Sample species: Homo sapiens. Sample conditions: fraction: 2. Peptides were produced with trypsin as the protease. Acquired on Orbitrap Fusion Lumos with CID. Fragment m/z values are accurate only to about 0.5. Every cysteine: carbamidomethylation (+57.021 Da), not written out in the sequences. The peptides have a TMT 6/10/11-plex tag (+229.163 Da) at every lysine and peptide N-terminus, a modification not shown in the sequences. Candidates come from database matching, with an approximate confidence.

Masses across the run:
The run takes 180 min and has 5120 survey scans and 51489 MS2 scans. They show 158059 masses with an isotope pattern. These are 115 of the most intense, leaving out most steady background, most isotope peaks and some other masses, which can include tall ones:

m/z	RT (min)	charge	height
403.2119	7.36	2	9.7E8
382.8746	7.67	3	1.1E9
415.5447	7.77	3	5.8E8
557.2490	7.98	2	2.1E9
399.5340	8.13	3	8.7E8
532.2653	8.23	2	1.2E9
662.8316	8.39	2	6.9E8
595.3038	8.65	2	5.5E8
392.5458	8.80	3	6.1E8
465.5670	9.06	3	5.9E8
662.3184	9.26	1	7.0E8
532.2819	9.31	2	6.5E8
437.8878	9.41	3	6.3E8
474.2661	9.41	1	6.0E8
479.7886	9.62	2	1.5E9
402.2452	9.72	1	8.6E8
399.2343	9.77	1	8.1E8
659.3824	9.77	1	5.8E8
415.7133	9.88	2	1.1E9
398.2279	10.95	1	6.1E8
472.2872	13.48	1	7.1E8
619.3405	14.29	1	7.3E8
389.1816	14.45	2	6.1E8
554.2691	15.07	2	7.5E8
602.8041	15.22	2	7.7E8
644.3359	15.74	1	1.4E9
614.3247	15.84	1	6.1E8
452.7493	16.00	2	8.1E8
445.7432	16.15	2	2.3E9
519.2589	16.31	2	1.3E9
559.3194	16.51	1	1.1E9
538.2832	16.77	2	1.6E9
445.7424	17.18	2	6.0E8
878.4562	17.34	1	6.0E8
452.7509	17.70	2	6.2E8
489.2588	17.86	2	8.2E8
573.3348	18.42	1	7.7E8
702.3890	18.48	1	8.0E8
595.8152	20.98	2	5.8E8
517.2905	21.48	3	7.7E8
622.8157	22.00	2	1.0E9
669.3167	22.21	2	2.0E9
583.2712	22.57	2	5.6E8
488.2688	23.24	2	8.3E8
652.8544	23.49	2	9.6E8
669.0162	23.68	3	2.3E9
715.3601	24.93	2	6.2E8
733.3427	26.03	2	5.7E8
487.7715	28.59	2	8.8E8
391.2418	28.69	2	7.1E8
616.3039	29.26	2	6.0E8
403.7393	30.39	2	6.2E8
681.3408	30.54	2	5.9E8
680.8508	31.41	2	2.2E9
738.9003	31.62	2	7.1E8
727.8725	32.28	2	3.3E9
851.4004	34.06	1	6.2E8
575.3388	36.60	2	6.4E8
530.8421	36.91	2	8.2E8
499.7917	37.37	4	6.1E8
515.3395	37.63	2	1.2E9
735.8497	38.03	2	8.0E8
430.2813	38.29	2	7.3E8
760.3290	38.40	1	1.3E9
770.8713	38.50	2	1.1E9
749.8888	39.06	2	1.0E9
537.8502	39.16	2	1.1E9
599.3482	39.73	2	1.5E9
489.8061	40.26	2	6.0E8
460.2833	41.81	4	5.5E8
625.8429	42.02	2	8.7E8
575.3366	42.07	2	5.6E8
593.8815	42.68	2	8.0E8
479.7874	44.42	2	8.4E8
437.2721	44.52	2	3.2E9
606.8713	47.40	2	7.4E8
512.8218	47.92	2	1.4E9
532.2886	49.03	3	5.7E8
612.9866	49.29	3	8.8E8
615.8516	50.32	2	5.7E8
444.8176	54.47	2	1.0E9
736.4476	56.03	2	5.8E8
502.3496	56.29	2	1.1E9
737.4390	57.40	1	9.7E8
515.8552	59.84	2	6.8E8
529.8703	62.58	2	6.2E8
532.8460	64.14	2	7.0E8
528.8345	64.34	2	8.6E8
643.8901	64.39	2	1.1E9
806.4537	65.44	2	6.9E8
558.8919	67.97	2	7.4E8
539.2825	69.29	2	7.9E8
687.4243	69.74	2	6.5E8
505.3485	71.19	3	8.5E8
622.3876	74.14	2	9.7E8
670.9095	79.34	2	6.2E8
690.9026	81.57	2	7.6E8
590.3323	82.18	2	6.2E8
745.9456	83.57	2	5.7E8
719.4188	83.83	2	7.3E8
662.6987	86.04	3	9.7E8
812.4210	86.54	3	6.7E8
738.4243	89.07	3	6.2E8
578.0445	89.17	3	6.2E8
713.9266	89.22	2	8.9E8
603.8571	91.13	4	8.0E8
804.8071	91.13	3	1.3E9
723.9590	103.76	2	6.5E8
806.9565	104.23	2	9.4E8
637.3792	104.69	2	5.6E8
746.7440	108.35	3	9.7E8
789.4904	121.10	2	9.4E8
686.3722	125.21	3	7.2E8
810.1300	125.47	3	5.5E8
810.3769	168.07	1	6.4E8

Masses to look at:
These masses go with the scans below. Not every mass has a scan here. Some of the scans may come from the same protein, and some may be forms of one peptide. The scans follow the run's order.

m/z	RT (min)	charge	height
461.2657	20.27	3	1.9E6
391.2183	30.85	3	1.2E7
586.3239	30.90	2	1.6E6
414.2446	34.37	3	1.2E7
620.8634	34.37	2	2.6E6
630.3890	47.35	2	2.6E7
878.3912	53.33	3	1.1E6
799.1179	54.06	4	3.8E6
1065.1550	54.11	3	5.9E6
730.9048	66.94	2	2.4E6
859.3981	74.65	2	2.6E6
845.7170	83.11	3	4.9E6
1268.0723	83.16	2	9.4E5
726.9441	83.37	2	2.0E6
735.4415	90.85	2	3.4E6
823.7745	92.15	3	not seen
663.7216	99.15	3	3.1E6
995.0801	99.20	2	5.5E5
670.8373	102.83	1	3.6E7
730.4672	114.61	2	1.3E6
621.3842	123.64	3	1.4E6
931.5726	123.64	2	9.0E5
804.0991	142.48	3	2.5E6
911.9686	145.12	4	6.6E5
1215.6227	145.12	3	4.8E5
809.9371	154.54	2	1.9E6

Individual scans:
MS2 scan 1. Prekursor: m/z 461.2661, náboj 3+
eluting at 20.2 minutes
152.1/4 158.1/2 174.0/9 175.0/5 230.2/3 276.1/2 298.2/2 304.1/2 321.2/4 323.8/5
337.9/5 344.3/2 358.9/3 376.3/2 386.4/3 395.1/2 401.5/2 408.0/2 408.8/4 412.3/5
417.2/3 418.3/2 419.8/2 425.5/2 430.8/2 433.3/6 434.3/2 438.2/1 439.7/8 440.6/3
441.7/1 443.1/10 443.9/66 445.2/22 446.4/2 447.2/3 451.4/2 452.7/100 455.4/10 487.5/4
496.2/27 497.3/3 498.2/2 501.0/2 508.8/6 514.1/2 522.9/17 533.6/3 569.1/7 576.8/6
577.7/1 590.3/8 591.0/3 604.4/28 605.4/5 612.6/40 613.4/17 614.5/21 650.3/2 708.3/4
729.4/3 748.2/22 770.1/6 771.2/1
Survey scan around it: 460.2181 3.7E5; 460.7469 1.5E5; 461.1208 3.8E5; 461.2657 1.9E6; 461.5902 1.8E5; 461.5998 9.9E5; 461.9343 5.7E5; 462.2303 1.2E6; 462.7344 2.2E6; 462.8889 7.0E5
Peptide call: SKPDSAYR
Confidence: very strong, 99%
Alternatives: -
Source protein: Fatty acid CoA ligase Acsl3 (ACSL3, O95573)
Matched peaks: y4 at 496.2; y6 at 708.3; b4^2 at 443.9; b6^2 at 522.9; b7^2 at 604.4; precursor-18^3 at 455.4; y4+i at 497.3

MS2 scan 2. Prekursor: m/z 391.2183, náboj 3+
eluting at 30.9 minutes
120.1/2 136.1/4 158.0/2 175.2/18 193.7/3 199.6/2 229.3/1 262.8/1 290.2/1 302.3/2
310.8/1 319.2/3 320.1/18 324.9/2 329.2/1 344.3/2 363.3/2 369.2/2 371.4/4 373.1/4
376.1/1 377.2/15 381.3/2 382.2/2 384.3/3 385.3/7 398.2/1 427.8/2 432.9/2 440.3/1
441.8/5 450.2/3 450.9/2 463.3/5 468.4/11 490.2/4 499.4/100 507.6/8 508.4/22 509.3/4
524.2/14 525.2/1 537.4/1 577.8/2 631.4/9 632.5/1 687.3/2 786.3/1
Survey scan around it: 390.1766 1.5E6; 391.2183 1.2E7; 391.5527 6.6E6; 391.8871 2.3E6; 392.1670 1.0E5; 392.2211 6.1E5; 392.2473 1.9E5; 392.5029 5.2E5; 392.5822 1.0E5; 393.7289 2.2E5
Peptide call: RVYFSDR
Confidence: very strong, 99%
Alternatives: -
Source protein: Cilia- and flagella-associated protein 20 (CFAP20, Q9Y6A4)
Matched peaks: y1 at 175.2; y3 at 377.2; y4 at 524.2; y5 at 687.3; b1^2 at 193.7; b3^2 at 324.9; b5^2 at 441.8; b6^2 at 499.4; y1-17 at 158.0; b2-17 at 468.4; b3-17 at 631.4; imm. F at 120.1; imm. Y at 136.1; y4+i at 525.2; b3-17+i at 632.5

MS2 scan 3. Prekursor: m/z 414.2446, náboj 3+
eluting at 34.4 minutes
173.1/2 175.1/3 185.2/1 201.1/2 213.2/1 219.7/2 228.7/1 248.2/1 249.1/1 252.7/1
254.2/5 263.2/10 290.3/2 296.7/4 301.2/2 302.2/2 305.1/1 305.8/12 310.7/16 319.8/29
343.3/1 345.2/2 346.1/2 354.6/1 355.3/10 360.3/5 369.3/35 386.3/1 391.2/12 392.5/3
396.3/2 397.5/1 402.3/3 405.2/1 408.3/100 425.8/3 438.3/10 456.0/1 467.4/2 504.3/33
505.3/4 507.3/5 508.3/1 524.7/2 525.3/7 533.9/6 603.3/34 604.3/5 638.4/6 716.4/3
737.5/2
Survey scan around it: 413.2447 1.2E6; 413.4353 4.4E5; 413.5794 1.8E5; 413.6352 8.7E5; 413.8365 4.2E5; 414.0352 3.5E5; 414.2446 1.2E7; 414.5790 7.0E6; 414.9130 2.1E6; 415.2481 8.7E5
Peptide call: AHSLVLTDR
Confidence: very strong, 99%
Alternatives: -
Source protein: RCC1-like G exchanging factor-like protein (RCC1L, Q96I51)
Matched peaks: y1 at 175.1; y3 at 391.2; y4 at 504.3; y5 at 603.3; y5^2 at 302.2; y6 at 716.4; y7^2 at 402.3; b2 at 438.3; b2^2 at 219.7; b3 at 525.3; b3^2 at 263.2; b4 at 638.4; b4^2 at 319.8; b5 at 737.5; b5^2 at 369.3; b6^2 at 425.8; b8^2 at 533.9; b3-18 at 507.3; b4-18^2 at 310.7; b5-18^2 at 360.3; precursor-18^3 at 408.3; y4+i at 505.3; b3-18+i at 508.3; y5+i at 604.3

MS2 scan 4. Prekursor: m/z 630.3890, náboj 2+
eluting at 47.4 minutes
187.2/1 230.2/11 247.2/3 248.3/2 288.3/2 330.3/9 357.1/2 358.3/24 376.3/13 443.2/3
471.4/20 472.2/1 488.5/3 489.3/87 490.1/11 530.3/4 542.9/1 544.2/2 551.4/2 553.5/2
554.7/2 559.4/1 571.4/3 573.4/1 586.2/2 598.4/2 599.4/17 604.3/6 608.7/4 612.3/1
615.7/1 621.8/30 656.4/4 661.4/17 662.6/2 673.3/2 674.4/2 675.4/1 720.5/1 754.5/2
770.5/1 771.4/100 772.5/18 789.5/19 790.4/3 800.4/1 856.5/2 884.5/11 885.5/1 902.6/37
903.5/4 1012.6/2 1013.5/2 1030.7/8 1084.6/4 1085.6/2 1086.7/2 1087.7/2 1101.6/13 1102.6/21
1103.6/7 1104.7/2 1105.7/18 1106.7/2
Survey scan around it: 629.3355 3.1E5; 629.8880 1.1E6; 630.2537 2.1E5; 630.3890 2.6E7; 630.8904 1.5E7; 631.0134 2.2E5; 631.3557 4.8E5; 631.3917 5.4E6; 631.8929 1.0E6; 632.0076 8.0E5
Peptide call: QLQGDLK
Confidence: very strong, 99%
Alternatives: -
Source protein: Zinc finger CCCH-type with G patch domain-containing protein (ZGPAT, Q8N5A5)
Matched peaks: y1 at 376.3; y2 at 489.3; y3 at 604.3; y4 at 661.4; y5 at 789.5; y6 at 902.6; b1 at 358.3; b3 at 599.4; b4 at 656.4; b5 at 771.4; b6 at 884.5; a1 at 330.3; a3 at 571.4; b2 or y2-18 at 471.4; y4+i at 662.6; y5+i at 790.4; y6+i at 903.5

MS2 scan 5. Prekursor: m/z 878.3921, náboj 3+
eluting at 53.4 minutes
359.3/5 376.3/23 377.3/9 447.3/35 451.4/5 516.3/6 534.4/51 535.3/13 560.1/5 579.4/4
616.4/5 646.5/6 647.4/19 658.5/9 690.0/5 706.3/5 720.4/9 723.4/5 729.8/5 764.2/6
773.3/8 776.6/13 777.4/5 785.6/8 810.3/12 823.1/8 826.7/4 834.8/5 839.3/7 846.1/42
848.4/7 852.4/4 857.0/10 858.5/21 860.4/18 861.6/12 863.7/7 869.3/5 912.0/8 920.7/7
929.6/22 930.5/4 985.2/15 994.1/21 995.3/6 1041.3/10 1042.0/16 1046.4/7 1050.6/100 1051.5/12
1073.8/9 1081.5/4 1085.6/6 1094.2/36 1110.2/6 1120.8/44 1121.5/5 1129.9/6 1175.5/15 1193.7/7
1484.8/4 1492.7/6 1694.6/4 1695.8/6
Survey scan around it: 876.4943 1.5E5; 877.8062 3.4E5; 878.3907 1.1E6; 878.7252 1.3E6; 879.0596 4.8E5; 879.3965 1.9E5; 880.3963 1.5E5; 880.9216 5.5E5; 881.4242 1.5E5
Peptide call: AGEEDEGEEDSDSDYEISAK
Confidence: very strong, 99%
Alternatives: -
Source protein: NBAS subunit of NRZ tethering complex (NBAS, A2RRP1)
Matched peaks: y1 at 376.3; y2 at 447.3; y3 at 534.4; y4 at 647.4; y5 at 776.6; y11^2 at 729.8; y17^2 at 1073.8; b4 at 616.4; b6 at 860.4; b8 at 1046.4; b9 at 1175.5; b12 at 1492.7; b14 at 1694.6; b15^2 at 929.6; b16^2 at 994.1; b17^2 at 1050.6; b18^2 at 1094.2; y1-17 at 359.3; y12-18^2 at 785.6; b17-18^2 at 1041.3; b19-18^2 at 1120.8; y3+i at 535.3; y5+i at 777.4; b6+i at 861.6

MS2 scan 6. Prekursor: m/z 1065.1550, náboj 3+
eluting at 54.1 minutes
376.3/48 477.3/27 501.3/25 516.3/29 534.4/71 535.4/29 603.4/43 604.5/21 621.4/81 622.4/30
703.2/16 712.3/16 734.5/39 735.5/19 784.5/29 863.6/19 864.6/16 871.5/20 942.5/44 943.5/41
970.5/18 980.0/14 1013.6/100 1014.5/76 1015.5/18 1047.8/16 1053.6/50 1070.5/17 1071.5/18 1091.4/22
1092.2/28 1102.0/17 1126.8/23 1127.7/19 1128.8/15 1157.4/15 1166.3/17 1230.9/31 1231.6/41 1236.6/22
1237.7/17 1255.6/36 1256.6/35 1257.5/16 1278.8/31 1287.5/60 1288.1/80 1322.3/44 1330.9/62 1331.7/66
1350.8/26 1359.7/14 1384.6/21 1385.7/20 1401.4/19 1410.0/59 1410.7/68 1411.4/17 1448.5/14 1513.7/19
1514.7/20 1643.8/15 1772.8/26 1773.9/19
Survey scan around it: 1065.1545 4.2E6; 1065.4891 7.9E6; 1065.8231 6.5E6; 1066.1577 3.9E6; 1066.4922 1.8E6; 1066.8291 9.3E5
Peptide call: AEAGPESAAGGQEEEEGEDEEELSGTK
Confidence: very strong, 99%
Alternatives: -
Source protein: Zinc finger CCCH-type with G patch domain-containing protein (ZGPAT, Q8N5A5)
Matched peaks: y1 at 376.3; y2 at 477.3; y3 at 534.4; y4 at 621.4; y5 at 734.5; y6 at 863.6; y9 at 1236.6; y11^2 at 712.3; y18^2 at 1091.4; y19^2 at 1126.8; b3 at 501.3; b6 at 784.5; b7 at 871.5; b8 at 942.5; b9 at 1013.6; b10 at 1070.5; b12 at 1255.6; b13 at 1384.6; b14 at 1513.7; b21^2 at 1166.3; b22^2 at 1230.9; b23^2 at 1287.5; b24^2 at 1330.9; b26^2 at 1410.0; y3-18 at 516.3; y4-18 at 603.4; y3+i at 535.4; y4-18+i at 604.5; y4+i at 622.4; y5+i at 735.5; b9+i at 1014.5; y9+i at 1237.7; b12+i at 1256.6; b13+i at 1385.7; b14+i at 1514.7

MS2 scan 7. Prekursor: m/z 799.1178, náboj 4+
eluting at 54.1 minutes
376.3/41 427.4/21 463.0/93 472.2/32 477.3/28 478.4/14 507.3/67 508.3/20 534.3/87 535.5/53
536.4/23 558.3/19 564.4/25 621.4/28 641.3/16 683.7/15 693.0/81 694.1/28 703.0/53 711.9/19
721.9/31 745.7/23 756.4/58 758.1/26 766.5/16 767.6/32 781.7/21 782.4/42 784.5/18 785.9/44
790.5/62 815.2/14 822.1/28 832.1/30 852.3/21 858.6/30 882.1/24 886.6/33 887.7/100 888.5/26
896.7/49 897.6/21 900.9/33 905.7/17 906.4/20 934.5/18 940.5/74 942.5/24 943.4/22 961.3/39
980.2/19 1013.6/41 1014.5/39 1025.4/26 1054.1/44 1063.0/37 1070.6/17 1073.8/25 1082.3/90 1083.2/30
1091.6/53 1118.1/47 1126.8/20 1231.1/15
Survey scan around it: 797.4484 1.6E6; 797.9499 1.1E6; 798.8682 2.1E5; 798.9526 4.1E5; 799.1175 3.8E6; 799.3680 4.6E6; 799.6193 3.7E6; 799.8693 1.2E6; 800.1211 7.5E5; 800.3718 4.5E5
The same neutral mass as scan 6, in a different charge state and at about the same time. Recurring here: scan 6's b9, b10, y1, y2, y3, y4, y11^2 and y19^2.
Peptide call: AEAGPESAAGGQEEEEGEDEEELSGTK
Confidence: strong, 90%
Alternatives: -
Source protein: Zinc finger CCCH-type with G patch domain-containing protein (ZGPAT, Q8N5A5)
Matched peaks: y1 at 376.3; y2 at 477.3; y3 at 534.3; y4 at 621.4; y11^2 at 711.9; y14^2 at 905.7; y19^2 at 1126.8; b4 at 558.3; b6 at 784.5; b8 at 942.5; b9 at 1013.6; b10 at 1070.6; b13^2 at 693.0; b15^2 at 822.1; b16^2 at 886.6

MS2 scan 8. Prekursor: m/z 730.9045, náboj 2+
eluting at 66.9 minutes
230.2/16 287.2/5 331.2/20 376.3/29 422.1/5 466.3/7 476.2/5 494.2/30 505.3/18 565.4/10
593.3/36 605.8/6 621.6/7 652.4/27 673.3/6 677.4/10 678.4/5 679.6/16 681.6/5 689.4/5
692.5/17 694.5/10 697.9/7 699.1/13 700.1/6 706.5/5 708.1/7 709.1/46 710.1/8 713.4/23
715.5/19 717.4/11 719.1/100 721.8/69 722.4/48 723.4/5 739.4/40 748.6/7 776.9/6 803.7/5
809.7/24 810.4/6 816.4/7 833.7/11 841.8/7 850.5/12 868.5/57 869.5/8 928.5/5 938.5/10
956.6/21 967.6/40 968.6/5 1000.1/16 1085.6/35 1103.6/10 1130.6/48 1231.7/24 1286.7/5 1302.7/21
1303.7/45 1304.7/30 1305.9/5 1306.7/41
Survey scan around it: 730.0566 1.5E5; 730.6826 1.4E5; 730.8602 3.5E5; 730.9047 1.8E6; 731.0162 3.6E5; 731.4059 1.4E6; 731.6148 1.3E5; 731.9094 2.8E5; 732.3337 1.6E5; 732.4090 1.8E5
Peptide call: TYVESFEK
Confidence: very strong, 99%
Alternatives: -
Source protein: Protocadherin Fat 2 (FAT2, Q9NYQ8)
Matched peaks: y1 at 376.3; y2 at 505.3; y3 at 652.4; y4 at 739.4; y5 at 868.5; y6 at 967.6; y7 at 1130.6; b1 at 331.2; b2 at 494.2; b3 at 593.3; b6 at 956.6; b7 at 1085.6; y5-18 at 850.5; b2-18 at 476.2; b6-18 at 938.5; a2 at 466.3; a3 at 565.4; a6 at 928.5; precursor-18^2 at 721.8; y5+i at 869.5; y6+i at 968.6

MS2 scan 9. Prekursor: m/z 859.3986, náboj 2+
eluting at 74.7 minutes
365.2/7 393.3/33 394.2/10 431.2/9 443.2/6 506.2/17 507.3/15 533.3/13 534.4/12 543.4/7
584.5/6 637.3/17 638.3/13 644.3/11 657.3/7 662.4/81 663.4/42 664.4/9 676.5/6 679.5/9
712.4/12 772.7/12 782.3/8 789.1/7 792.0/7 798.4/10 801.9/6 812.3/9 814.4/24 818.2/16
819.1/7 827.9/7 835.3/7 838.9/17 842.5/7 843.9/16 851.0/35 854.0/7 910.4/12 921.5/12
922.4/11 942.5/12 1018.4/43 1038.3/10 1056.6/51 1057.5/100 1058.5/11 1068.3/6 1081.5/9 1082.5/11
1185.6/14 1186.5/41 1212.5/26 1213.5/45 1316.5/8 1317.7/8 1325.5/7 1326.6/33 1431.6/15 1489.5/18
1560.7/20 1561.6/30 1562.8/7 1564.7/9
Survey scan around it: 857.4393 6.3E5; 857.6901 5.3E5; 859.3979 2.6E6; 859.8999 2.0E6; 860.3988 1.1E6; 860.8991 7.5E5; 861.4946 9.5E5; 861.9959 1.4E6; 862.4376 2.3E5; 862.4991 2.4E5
Peptide call: YIMCGSDEMNIR
Confidence: very strong, 99%
Alternatives: -
Source protein: DDB1- and CUL4-associated factor 13 (DCAF13, Q9NV06)
Matched peaks: y4 at 533.3; y5 at 662.4; y8 at 921.5; y9 at 1081.5; y10 at 1212.5; y11 at 1325.5; b1 at 393.3; b3 at 637.3; b7 at 1056.6; b8 at 1185.6; b9 at 1316.5; y5-18 at 644.3; a1 at 365.2; b1+i at 394.2; y5+i at 663.4; b9+i at 1317.7

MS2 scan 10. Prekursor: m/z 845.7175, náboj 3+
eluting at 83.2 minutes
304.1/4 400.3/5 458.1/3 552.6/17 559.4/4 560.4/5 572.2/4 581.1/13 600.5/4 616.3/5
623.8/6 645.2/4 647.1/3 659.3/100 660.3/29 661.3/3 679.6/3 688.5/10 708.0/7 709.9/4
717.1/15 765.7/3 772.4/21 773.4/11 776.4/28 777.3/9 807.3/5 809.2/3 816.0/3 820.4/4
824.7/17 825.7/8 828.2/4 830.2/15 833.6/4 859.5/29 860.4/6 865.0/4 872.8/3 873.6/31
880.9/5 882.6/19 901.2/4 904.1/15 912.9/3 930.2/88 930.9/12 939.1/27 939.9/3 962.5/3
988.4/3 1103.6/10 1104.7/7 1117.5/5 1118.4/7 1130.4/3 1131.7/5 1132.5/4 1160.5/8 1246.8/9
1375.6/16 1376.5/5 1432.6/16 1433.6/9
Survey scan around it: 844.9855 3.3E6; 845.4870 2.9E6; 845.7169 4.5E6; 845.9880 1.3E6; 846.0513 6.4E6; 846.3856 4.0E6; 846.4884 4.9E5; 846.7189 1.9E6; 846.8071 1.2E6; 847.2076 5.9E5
Peptide call: AVESCPDEEEGPFSLPEEER
Confidence: very strong, 99%
Alternatives: -
Source protein: Rho guanine nucleotide exchange factor 18 (ARHGEF18, Q6ZSZ5)
Matched peaks: y2 at 304.1; y5 at 659.3; y6 at 772.4; y7 at 859.5; y9 at 1103.6; y9^2 at 552.6; y10 at 1160.5; y10^2 at 581.1; y12^2 at 709.9; b2 at 400.3; b4 at 616.3; b5 at 776.4; b8 at 1117.5; b9 at 1246.8; b10 at 1375.6; b10^2 at 688.5; b11 at 1432.6; b11^2 at 717.1; b14^2 at 882.6; b15^2 at 939.1; b13-18^2 at 830.2; b15-18^2 at 930.2; b6 or b14-18^2 at 873.6; y5+i at 660.3; y6+i at 773.4; b5+i at 777.3; y7+i at 860.4; y9+i at 1104.7; b10+i at 1376.5; b11+i at 1433.6

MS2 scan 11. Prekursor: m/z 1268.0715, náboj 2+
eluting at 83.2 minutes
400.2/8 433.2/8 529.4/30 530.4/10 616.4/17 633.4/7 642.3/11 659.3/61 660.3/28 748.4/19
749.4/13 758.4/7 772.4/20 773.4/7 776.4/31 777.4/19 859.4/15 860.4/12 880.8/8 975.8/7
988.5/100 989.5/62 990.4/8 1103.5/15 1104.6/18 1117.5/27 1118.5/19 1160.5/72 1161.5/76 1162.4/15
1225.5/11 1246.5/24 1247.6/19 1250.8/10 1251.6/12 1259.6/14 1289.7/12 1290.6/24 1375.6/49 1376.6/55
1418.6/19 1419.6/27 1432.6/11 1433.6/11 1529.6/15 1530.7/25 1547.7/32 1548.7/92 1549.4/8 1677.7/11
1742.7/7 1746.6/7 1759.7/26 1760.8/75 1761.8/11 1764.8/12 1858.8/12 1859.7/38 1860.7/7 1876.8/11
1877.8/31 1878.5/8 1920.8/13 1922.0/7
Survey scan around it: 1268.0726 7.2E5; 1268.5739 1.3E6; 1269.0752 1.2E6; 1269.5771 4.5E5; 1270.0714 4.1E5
The same neutral mass as scan 10, in a different charge state and at about the same time. Shared peaks include that scan's b9, b10, b11, y5, y6, y7, y9 and y10.
Peptide call: AVESCPDEEEGPFSLPEEER
Confidence: very strong, 99%
Alternatives: -
Source protein: Rho guanine nucleotide exchange factor 18 (ARHGEF18, Q6ZSZ5)
Matched peaks: y3 at 433.2; y5 at 659.3; y6 at 772.4; y7 at 859.4; y9 at 1103.5; y10 at 1160.5; y11 at 1289.7; y12 at 1418.6; y13 at 1547.7; y15 at 1759.7; y15^2 at 880.8; b2 at 400.2; b3 at 529.4; b4 at 616.4; b5 at 776.4; b7 at 988.5; b8 at 1117.5; b9 at 1246.5; b10 at 1375.6; b11 at 1432.6; b12 at 1529.6; b15 at 1876.8; y5-17 at 642.3; y13-17 at 1530.7; y15-17 at 1742.7; b5-18 at 758.4; b14-17 at 1746.6; b15-18 at 1858.8; a5 at 748.4; b3+i at 530.4; y5+i at 660.3; y6+i at 773.4; b5+i at 777.4; b7+i at 989.5; b8+i at 1118.5; b9+i at 1247.6; b11+i at 1433.6

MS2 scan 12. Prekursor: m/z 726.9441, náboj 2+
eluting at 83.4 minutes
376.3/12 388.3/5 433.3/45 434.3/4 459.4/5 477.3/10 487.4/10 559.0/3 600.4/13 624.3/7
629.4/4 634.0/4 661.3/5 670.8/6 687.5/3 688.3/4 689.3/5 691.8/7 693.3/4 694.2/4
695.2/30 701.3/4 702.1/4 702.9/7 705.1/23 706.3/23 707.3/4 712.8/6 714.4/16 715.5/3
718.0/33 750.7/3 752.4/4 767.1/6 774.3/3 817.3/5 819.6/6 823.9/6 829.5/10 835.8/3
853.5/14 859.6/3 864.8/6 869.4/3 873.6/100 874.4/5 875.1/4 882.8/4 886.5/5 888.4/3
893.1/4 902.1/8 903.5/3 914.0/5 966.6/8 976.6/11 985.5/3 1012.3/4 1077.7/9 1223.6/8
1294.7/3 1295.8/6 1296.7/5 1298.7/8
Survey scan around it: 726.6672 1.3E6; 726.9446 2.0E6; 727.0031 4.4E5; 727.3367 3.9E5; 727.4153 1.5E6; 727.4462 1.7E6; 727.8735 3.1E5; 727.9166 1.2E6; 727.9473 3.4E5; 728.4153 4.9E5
Peptide call: TGVLTQFTK
Confidence: very strong, 99%
Alternatives: -
Source protein: Protocadherin Fat 2 (FAT2, Q9NYQ8)
Matched peaks: y1 at 376.3; y2 at 477.3; y3 at 624.3; y4 at 752.4; y5 at 853.5; y6 at 966.6; b2 at 388.3; b3 at 487.4; b4 at 600.4; b6 at 829.5; b7 at 976.6; b8 at 1077.7; precursor-18^2 at 718.0

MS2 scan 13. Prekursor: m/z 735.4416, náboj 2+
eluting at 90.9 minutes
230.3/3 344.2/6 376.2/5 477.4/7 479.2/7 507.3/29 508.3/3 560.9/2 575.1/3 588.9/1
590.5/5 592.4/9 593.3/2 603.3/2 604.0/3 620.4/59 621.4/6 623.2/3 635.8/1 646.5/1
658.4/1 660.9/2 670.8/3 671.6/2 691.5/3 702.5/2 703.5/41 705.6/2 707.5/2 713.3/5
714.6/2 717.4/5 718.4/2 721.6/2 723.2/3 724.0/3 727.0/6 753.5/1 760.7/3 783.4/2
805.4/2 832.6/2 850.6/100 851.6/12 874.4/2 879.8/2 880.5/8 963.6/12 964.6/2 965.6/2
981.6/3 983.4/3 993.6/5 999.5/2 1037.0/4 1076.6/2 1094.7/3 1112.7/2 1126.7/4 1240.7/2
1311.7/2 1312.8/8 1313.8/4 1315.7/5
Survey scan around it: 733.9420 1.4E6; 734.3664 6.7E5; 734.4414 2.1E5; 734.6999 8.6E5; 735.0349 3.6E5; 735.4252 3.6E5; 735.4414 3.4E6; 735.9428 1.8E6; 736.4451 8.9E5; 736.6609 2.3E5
Peptide call: NYIPYLTK
Confidence: very strong, 99%
Alternatives: -
Source protein: Sterile alpha motif domain-containing protein 9 (SAMD9, Q5K651)
Matched peaks: y1 at 376.2; y2 at 477.4; y3 at 590.5; y5 at 850.6; y6 at 963.6; y7 at 1126.7; b1 at 344.2; b2 at 507.3; b3 at 620.4; b4 at 717.4; b5 at 880.5; b6 at 993.6; b7 at 1094.7; y5-18 at 832.6; b3-17 at 603.3; b7-18 at 1076.6; a3 at 592.4; b2+i at 508.3; b3+i at 621.4; b4+i at 718.4; y5+i at 851.6; y6+i at 964.6

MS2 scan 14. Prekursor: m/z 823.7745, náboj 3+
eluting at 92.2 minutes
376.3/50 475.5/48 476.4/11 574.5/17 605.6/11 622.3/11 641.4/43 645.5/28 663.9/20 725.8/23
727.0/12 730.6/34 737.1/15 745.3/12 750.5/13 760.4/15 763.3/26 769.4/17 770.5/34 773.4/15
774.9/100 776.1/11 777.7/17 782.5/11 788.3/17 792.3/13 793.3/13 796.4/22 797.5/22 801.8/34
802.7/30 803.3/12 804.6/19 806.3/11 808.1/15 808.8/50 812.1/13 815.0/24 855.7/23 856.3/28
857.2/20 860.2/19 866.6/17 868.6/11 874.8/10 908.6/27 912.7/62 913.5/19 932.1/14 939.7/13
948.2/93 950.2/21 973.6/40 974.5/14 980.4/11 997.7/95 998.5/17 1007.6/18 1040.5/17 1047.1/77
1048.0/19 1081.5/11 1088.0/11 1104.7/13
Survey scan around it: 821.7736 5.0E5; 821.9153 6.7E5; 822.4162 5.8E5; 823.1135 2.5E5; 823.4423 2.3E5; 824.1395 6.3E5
Peptide call: unknown

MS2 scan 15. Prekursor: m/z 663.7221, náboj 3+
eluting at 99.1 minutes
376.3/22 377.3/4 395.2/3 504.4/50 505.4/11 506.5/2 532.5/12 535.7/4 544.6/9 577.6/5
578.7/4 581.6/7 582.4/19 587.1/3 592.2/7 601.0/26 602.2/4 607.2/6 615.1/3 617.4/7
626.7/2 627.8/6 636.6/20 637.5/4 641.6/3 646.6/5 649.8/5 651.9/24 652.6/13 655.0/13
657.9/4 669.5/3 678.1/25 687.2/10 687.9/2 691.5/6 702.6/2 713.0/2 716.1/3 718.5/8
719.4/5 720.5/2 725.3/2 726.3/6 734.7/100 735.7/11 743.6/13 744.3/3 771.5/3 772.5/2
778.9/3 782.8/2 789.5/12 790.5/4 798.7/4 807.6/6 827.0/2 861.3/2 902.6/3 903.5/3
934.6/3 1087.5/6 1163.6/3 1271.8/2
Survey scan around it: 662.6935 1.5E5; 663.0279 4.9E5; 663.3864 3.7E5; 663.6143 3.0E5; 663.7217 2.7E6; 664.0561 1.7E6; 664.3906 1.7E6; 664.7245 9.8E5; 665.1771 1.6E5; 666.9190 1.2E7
Peptide call: FSINPNGQIATLQK
Confidence: very strong, 99%
Alternatives: -
Source protein: Protocadherin Fat 2 (FAT2, Q9NYQ8)
Matched peaks: y1 at 376.3; y2 at 504.4; y3 at 617.4; y4 at 718.5; y5 at 789.5; b4 at 691.5; b8 at 1087.5; b9^2 at 601.0; b10 at 1271.8; b10^2 at 636.6; b11^2 at 687.2; b12^2 at 743.6; b11-18^2 at 678.1; b12-18^2 at 734.7; y8^2 or b8^2 at 544.6; y2+i at 505.4; y4+i at 719.4; y5+i at 790.5

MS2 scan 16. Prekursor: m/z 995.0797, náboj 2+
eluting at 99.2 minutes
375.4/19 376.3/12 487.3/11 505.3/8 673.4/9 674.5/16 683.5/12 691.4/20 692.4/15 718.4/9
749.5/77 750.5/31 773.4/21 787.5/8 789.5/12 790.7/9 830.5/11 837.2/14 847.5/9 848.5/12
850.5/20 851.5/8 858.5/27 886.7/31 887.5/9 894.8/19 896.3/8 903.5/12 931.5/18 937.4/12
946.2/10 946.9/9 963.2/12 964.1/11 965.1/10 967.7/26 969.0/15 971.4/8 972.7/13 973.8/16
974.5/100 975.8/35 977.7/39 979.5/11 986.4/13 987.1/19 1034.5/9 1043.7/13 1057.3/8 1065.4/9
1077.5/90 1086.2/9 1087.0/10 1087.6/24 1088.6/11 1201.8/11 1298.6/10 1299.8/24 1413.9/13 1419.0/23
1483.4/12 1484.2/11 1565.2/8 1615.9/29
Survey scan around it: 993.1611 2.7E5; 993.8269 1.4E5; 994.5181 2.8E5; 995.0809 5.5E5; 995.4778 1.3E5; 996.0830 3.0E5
The same neutral mass as scan 15, in a different charge state and at about the same time. Shared peaks include scan 15's b4, y4 and y5.
Peptide call: FSINPNGQIATLQK
Confidence: strong, 90%
Alternatives: -
Source protein: Protocadherin Fat 2 (FAT2, Q9NYQ8)
Matched peaks: y4 at 718.4; y5 at 789.5; y9 at 1201.8; y10 at 1298.6; b4 at 691.4; y2-17 at 487.3; b4-18 at 673.4; b4-17 at 674.5; y8 or b8 at 1087.6; precursor-18^2 at 986.4

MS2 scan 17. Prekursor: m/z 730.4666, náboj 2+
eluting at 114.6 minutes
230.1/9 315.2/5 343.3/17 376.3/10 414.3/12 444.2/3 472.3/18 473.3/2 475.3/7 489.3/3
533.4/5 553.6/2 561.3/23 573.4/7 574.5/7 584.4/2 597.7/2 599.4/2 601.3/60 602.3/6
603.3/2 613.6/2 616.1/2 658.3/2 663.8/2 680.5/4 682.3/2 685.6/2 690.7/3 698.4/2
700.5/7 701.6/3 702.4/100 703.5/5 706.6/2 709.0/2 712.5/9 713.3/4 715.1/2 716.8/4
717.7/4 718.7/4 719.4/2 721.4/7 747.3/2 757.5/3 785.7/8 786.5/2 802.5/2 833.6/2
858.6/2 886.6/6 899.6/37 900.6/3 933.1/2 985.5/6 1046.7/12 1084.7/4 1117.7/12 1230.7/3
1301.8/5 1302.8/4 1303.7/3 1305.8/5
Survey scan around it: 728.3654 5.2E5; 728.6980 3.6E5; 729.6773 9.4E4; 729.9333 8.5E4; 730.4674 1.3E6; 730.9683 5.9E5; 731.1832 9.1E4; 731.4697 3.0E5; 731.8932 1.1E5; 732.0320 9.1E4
Peptide call: LAFPVEVVK
Confidence: very strong, 99%
Alternatives: -
Source protein: Intraflagellar transport protein 172 homolog (IFT172, Q9UG01)
Matched peaks: y1 at 376.3; y2 at 475.3; y3 at 574.5; y6 at 899.6; y7 at 1046.7; y8 at 1117.7; b1 at 343.3; b2 at 414.3; b3 at 561.3; b4 at 658.3; b5 at 757.5; b6 at 886.6; b7 at 985.5; b8 at 1084.7; a1 at 315.2; a3 at 533.4; y6+i at 900.6

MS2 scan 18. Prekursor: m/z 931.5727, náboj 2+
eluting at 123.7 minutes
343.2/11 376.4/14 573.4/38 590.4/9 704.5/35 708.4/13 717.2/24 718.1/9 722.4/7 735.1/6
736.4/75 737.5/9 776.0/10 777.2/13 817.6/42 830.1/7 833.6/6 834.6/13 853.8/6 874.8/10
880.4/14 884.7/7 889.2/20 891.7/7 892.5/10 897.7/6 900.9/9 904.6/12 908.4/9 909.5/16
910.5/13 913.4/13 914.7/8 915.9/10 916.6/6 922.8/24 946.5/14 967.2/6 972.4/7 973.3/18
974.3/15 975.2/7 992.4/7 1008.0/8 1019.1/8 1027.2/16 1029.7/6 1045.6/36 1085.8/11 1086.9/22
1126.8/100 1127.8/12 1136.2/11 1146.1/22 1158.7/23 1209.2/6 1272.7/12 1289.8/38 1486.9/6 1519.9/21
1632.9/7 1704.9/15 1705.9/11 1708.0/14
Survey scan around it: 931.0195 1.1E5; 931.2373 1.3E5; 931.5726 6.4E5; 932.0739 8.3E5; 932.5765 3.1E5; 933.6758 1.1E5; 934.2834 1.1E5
Peptide call: LTEYPLVINTLK
Confidence: very strong, 99%
Alternatives: -
Source protein: Protein C-mannosyl-transferase DPY19L1 (DPY19L1, Q2PZI1)
Matched peaks: y1 at 376.4; y3 at 590.4; y4 at 704.5; y5 at 817.6; y6 at 916.6; y7 at 1029.7; y8 at 1126.8; y9 at 1289.8; y11 at 1519.9; b1 at 343.2; b3 at 573.4; b4 at 736.4; b5 at 833.6; b6 at 946.5; b7 at 1045.6; b8 at 1158.7; b9 at 1272.7; b11 at 1486.9; a4 at 708.4; precursor-18^2 at 922.8; b4+i at 737.5; y8+i at 1127.8

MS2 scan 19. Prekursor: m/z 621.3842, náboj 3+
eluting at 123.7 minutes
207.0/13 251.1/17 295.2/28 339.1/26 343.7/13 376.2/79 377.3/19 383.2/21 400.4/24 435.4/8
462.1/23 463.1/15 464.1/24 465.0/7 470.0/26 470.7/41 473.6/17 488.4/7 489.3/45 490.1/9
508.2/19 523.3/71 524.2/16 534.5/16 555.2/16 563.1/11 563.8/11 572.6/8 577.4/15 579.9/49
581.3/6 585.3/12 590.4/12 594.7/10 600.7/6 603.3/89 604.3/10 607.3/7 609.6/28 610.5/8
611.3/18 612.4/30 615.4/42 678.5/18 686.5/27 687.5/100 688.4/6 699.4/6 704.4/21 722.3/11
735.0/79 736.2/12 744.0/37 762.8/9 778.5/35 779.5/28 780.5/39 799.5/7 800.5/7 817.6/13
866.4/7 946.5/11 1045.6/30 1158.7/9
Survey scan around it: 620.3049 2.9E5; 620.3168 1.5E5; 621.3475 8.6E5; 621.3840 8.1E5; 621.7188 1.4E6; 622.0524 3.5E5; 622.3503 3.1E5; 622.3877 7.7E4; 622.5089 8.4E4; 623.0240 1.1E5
Same neutral mass as scan 18, at another charge and at about the same time. Recurring here: that scan's b6, b7, b8, y1, y3, y4 and y5.
Peptide call: LTEYPLVINTLK
Confidence: very strong, 99%
Alternatives: -
Source protein: Protein C-mannosyl-transferase DPY19L1 (DPY19L1, Q2PZI1)
Matched peaks: y1 at 376.2; y2 at 489.3; y3 at 590.4; y4 at 704.4; y5 at 817.6; y8^2 at 563.8; b6 at 946.5; b6^2 at 473.6; b7 at 1045.6; b7^2 at 523.3; b8 at 1158.7; b8^2 at 579.9; b10^2 at 687.5; b11^2 at 744.0; y5-18 at 799.5; y5-17 at 800.5; b10-18^2 at 678.5; b11-18^2 at 735.0; precursor-18^3 at 615.4; y1+i at 377.3

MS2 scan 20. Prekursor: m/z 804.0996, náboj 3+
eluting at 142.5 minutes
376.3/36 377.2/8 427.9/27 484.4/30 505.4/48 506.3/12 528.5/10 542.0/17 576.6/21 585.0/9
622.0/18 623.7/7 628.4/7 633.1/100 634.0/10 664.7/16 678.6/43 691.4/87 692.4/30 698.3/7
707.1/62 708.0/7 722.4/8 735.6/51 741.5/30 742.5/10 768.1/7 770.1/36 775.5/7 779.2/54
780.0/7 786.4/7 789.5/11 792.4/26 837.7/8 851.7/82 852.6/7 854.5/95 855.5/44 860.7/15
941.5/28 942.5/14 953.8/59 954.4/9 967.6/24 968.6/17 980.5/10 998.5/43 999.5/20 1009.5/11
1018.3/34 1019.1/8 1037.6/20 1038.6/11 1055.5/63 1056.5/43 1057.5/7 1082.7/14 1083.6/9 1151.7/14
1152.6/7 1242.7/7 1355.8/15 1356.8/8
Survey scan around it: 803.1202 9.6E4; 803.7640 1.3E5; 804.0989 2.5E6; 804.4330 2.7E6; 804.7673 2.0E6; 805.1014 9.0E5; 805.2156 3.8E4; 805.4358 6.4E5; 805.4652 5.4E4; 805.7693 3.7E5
Peptide call: GAGVNLILDCIGGSYWEK
Confidence: very strong, 99%
Alternatives: -
Source protein: Quinone oxidoreductase PIG3 (TP53I3, Q53FA7)
Matched peaks: y1 at 376.3; y2 at 505.4; y3 at 691.4; y5 at 941.5; y6 at 998.5; y7 at 1055.5; y7^2 at 528.5; y8^2 at 585.0; y9^2 at 664.7; y10^2 at 722.4; b5 at 628.4; b6 at 741.5; b8 at 967.6; b8^2 at 484.4; b9 at 1082.7; b9^2 at 542.0; b10 at 1242.7; b10^2 at 622.0; b11 at 1355.8; b11^2 at 678.6; b12^2 at 707.1; b13^2 at 735.6; b15^2 at 860.7; b16^2 at 953.8; b17^2 at 1018.3; y6-18 at 980.5; y7-18 at 1037.6; y8-17 at 1151.7; b15-18^2 at 851.7; y4^2 or b7^2 at 427.9; b14-18^2 or y11-18^2 at 770.1; b14^2 or y11^2 at 779.2; y4 or b7 at 854.5; y1+i at 377.2; y2+i at 506.3; y3+i at 692.4; b6+i at 742.5; y5+i at 942.5; b8+i at 968.6; y6+i at 999.5; y7+i at 1056.5; b9+i at 1083.6; y8-17+i at 1152.6; b11+i at 1356.8

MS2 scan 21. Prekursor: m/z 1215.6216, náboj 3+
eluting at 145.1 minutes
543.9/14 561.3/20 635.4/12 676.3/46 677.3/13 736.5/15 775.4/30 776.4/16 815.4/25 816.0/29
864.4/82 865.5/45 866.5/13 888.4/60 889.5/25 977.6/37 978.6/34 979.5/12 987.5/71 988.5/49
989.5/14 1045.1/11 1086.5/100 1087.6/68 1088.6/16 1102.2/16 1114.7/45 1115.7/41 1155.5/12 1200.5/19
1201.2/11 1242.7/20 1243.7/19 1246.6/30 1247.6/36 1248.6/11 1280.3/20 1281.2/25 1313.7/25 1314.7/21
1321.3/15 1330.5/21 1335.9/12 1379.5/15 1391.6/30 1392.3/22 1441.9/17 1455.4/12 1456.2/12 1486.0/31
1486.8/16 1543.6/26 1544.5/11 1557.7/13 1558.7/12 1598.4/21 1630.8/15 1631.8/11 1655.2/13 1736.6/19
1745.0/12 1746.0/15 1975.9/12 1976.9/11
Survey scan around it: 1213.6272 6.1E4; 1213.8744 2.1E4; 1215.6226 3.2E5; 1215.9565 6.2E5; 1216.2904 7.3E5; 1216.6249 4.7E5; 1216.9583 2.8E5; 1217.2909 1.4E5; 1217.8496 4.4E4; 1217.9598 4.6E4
Peptide call: SEDDVLVVCPTILTEDGMQAQHLGATLALYR
Confidence: very strong, 99%
Alternatives: -
Source protein: ATP-dependent RNA helicase DHX29 (DHX29, Q7Z478)
Matched peaks: y5 at 635.4; y6 at 736.5; y8 at 864.4; y9 at 977.6; y10 at 1114.7; y11 at 1242.7; y12 at 1313.7; y13 at 1441.9; y15^2 at 815.4; y16 at 1745.0; y22^2 at 1200.5; y23^2 at 1280.3; y25^2 at 1379.5; b3 at 561.3; b4 at 676.3; b5 at 775.4; b6 at 888.4; b7 at 987.5; b8 at 1086.5; b9 at 1246.6; b12 at 1557.7; b23^2 at 1391.6; b25^2 at 1455.4; b8^2 or y15^3 at 543.9; b4+i at 677.3; b5+i at 776.4; y8+i at 865.5; b6+i at 889.5; b7+i at 988.5; b8+i at 1087.6; y11+i at 1243.7; y12+i at 1314.7; b12+i at 1558.7; y16+i at 1746.0

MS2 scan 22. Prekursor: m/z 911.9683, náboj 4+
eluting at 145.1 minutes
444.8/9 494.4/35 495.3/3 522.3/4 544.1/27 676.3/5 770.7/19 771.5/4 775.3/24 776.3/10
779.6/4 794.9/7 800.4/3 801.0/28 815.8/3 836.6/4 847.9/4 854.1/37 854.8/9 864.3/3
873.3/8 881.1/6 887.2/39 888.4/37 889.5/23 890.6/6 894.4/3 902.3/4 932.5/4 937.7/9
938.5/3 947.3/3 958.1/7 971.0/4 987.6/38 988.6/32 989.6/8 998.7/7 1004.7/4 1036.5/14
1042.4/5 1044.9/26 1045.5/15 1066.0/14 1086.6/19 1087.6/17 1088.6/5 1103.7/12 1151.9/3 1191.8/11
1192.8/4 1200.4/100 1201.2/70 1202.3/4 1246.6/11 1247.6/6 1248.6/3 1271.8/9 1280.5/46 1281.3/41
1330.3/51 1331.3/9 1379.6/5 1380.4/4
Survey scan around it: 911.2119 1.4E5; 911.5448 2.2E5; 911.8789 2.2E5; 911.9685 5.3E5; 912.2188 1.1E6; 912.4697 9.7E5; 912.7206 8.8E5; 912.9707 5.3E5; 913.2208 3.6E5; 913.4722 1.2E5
Same neutral mass as scan 21, in a different charge state and at about the same time. Recurring here: that scan's b4, b5, b7, b8, b9, y22^2 and y23^2.
Peptide call: SEDDVLVVCPTILTEDGMQAQHLGATLALYR
Confidence: strong, 90%
Alternatives: -
Source protein: ATP-dependent RNA helicase DHX29 (DHX29, Q7Z478)
Matched peaks: y4 at 522.3; y16^2 at 873.3; y17^2 at 937.7; y19^2 at 1044.9; y22^2 at 1200.4; y23^2 at 1280.5; y23^3 at 854.1; b4 at 676.3; b5 at 775.3; b6^2 at 444.8; b7 at 987.6; b7^2 at 494.4; b8 at 1086.6; b9 at 1246.6; y15^3 or b8^2 at 544.1; b5+i at 776.3; b8+i at 1087.6; b9+i at 1247.6

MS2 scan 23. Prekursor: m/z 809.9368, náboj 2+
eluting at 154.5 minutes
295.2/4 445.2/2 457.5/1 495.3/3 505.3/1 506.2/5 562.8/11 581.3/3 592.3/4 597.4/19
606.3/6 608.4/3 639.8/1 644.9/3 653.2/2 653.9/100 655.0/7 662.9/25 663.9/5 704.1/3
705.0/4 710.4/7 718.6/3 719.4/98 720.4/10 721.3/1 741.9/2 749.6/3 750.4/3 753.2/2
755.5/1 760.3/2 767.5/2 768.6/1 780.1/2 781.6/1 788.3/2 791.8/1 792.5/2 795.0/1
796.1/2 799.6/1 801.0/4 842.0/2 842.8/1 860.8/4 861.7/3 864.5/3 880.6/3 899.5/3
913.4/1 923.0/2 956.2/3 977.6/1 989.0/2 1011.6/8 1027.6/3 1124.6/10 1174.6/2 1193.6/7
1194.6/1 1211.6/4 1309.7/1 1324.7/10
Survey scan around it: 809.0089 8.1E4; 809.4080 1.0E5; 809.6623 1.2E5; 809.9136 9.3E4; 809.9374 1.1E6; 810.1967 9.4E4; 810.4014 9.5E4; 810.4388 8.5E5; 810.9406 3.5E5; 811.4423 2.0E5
Peptide call: NTFQSGFLSILY
Confidence: strong, 90%
Alternatives: -
Source protein: Cilia- and flagella-associated protein 20 (CFAP20, Q9Y6A4)
Matched peaks: y2 at 295.2; y4 at 495.3; y5 at 608.4; y8 at 899.5; y9 at 1027.6; b3 at 592.3; b4 at 720.4; b6 at 864.5; b7 at 1011.6; b8 at 1124.6; b9 at 1211.6; b10 at 1324.7; b9-18 at 1193.6; precursor-18^2 at 801.0; b4+i at 721.3

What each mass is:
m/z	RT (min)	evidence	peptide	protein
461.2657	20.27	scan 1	SKPDSAYR	ACSL3
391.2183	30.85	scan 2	RVYFSDR	CFAP20
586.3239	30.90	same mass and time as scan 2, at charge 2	RVYFSDR	CFAP20
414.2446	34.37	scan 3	AHSLVLTDR	RCC1L
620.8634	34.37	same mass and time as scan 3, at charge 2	AHSLVLTDR	RCC1L
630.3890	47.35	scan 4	QLQGDLK	ZGPAT
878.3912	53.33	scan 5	AGEEDEGEEDSDSDYEISAK	NBAS
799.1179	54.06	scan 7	AEAGPESAAGGQEEEEGEDEEELSGTK	ZGPAT
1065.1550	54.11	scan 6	AEAGPESAAGGQEEEEGEDEEELSGTK	ZGPAT
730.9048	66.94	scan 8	TYVESFEK	FAT2
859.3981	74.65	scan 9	YIMCGSDEMNIR	DCAF13
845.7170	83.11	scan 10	AVESCPDEEEGPFSLPEEER	ARHGEF18
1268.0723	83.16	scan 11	AVESCPDEEEGPFSLPEEER	ARHGEF18
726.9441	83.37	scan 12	TGVLTQFTK	FAT2
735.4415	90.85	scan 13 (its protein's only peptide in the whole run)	NYIPYLTK	SAMD9 (rests on one peptide)
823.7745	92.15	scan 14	unlabelled	-
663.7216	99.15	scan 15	FSINPNGQIATLQK	FAT2
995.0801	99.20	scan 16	FSINPNGQIATLQK	FAT2
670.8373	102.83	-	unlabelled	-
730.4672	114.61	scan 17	LAFPVEVVK	IFT172
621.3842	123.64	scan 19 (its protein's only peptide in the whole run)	LTEYPLVINTLK	DPY19L1 (rests on one peptide)
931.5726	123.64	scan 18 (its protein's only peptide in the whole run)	LTEYPLVINTLK	DPY19L1 (rests on one peptide)
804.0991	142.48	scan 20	GAGVNLILDCIGGSYWEK	TP53I3
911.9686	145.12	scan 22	SEDDVLVVCPTILTEDGMQAQHLGATLALYR	DHX29
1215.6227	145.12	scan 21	SEDDVLVVCPTILTEDGMQAQHLGATLALYR	DHX29
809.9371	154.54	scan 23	NTFQSGFLSILY	CFAP20

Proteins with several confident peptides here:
- Scans 2 and 23: 2 peptides of Cilia- and flagella-associated protein 20 (CFAP20, Q9Y6A4). These scans cover residues 4-15 and 164-170 of its 193 residues.
- Scans 4, 6 and 7: 2 peptides of Zinc finger CCCH-type with G patch domain-containing protein (ZGPAT, Q8N5A5). These scans cover residues 38-44 and 107-133 of its 531 residues.
- Scans 8, 12, 15 and 16: 3 peptides of Protocadherin Fat 2 (FAT2, Q9NYQ8). These scans cover residues 50-57, 673-681 and 2529-2542 of its 4349 residues.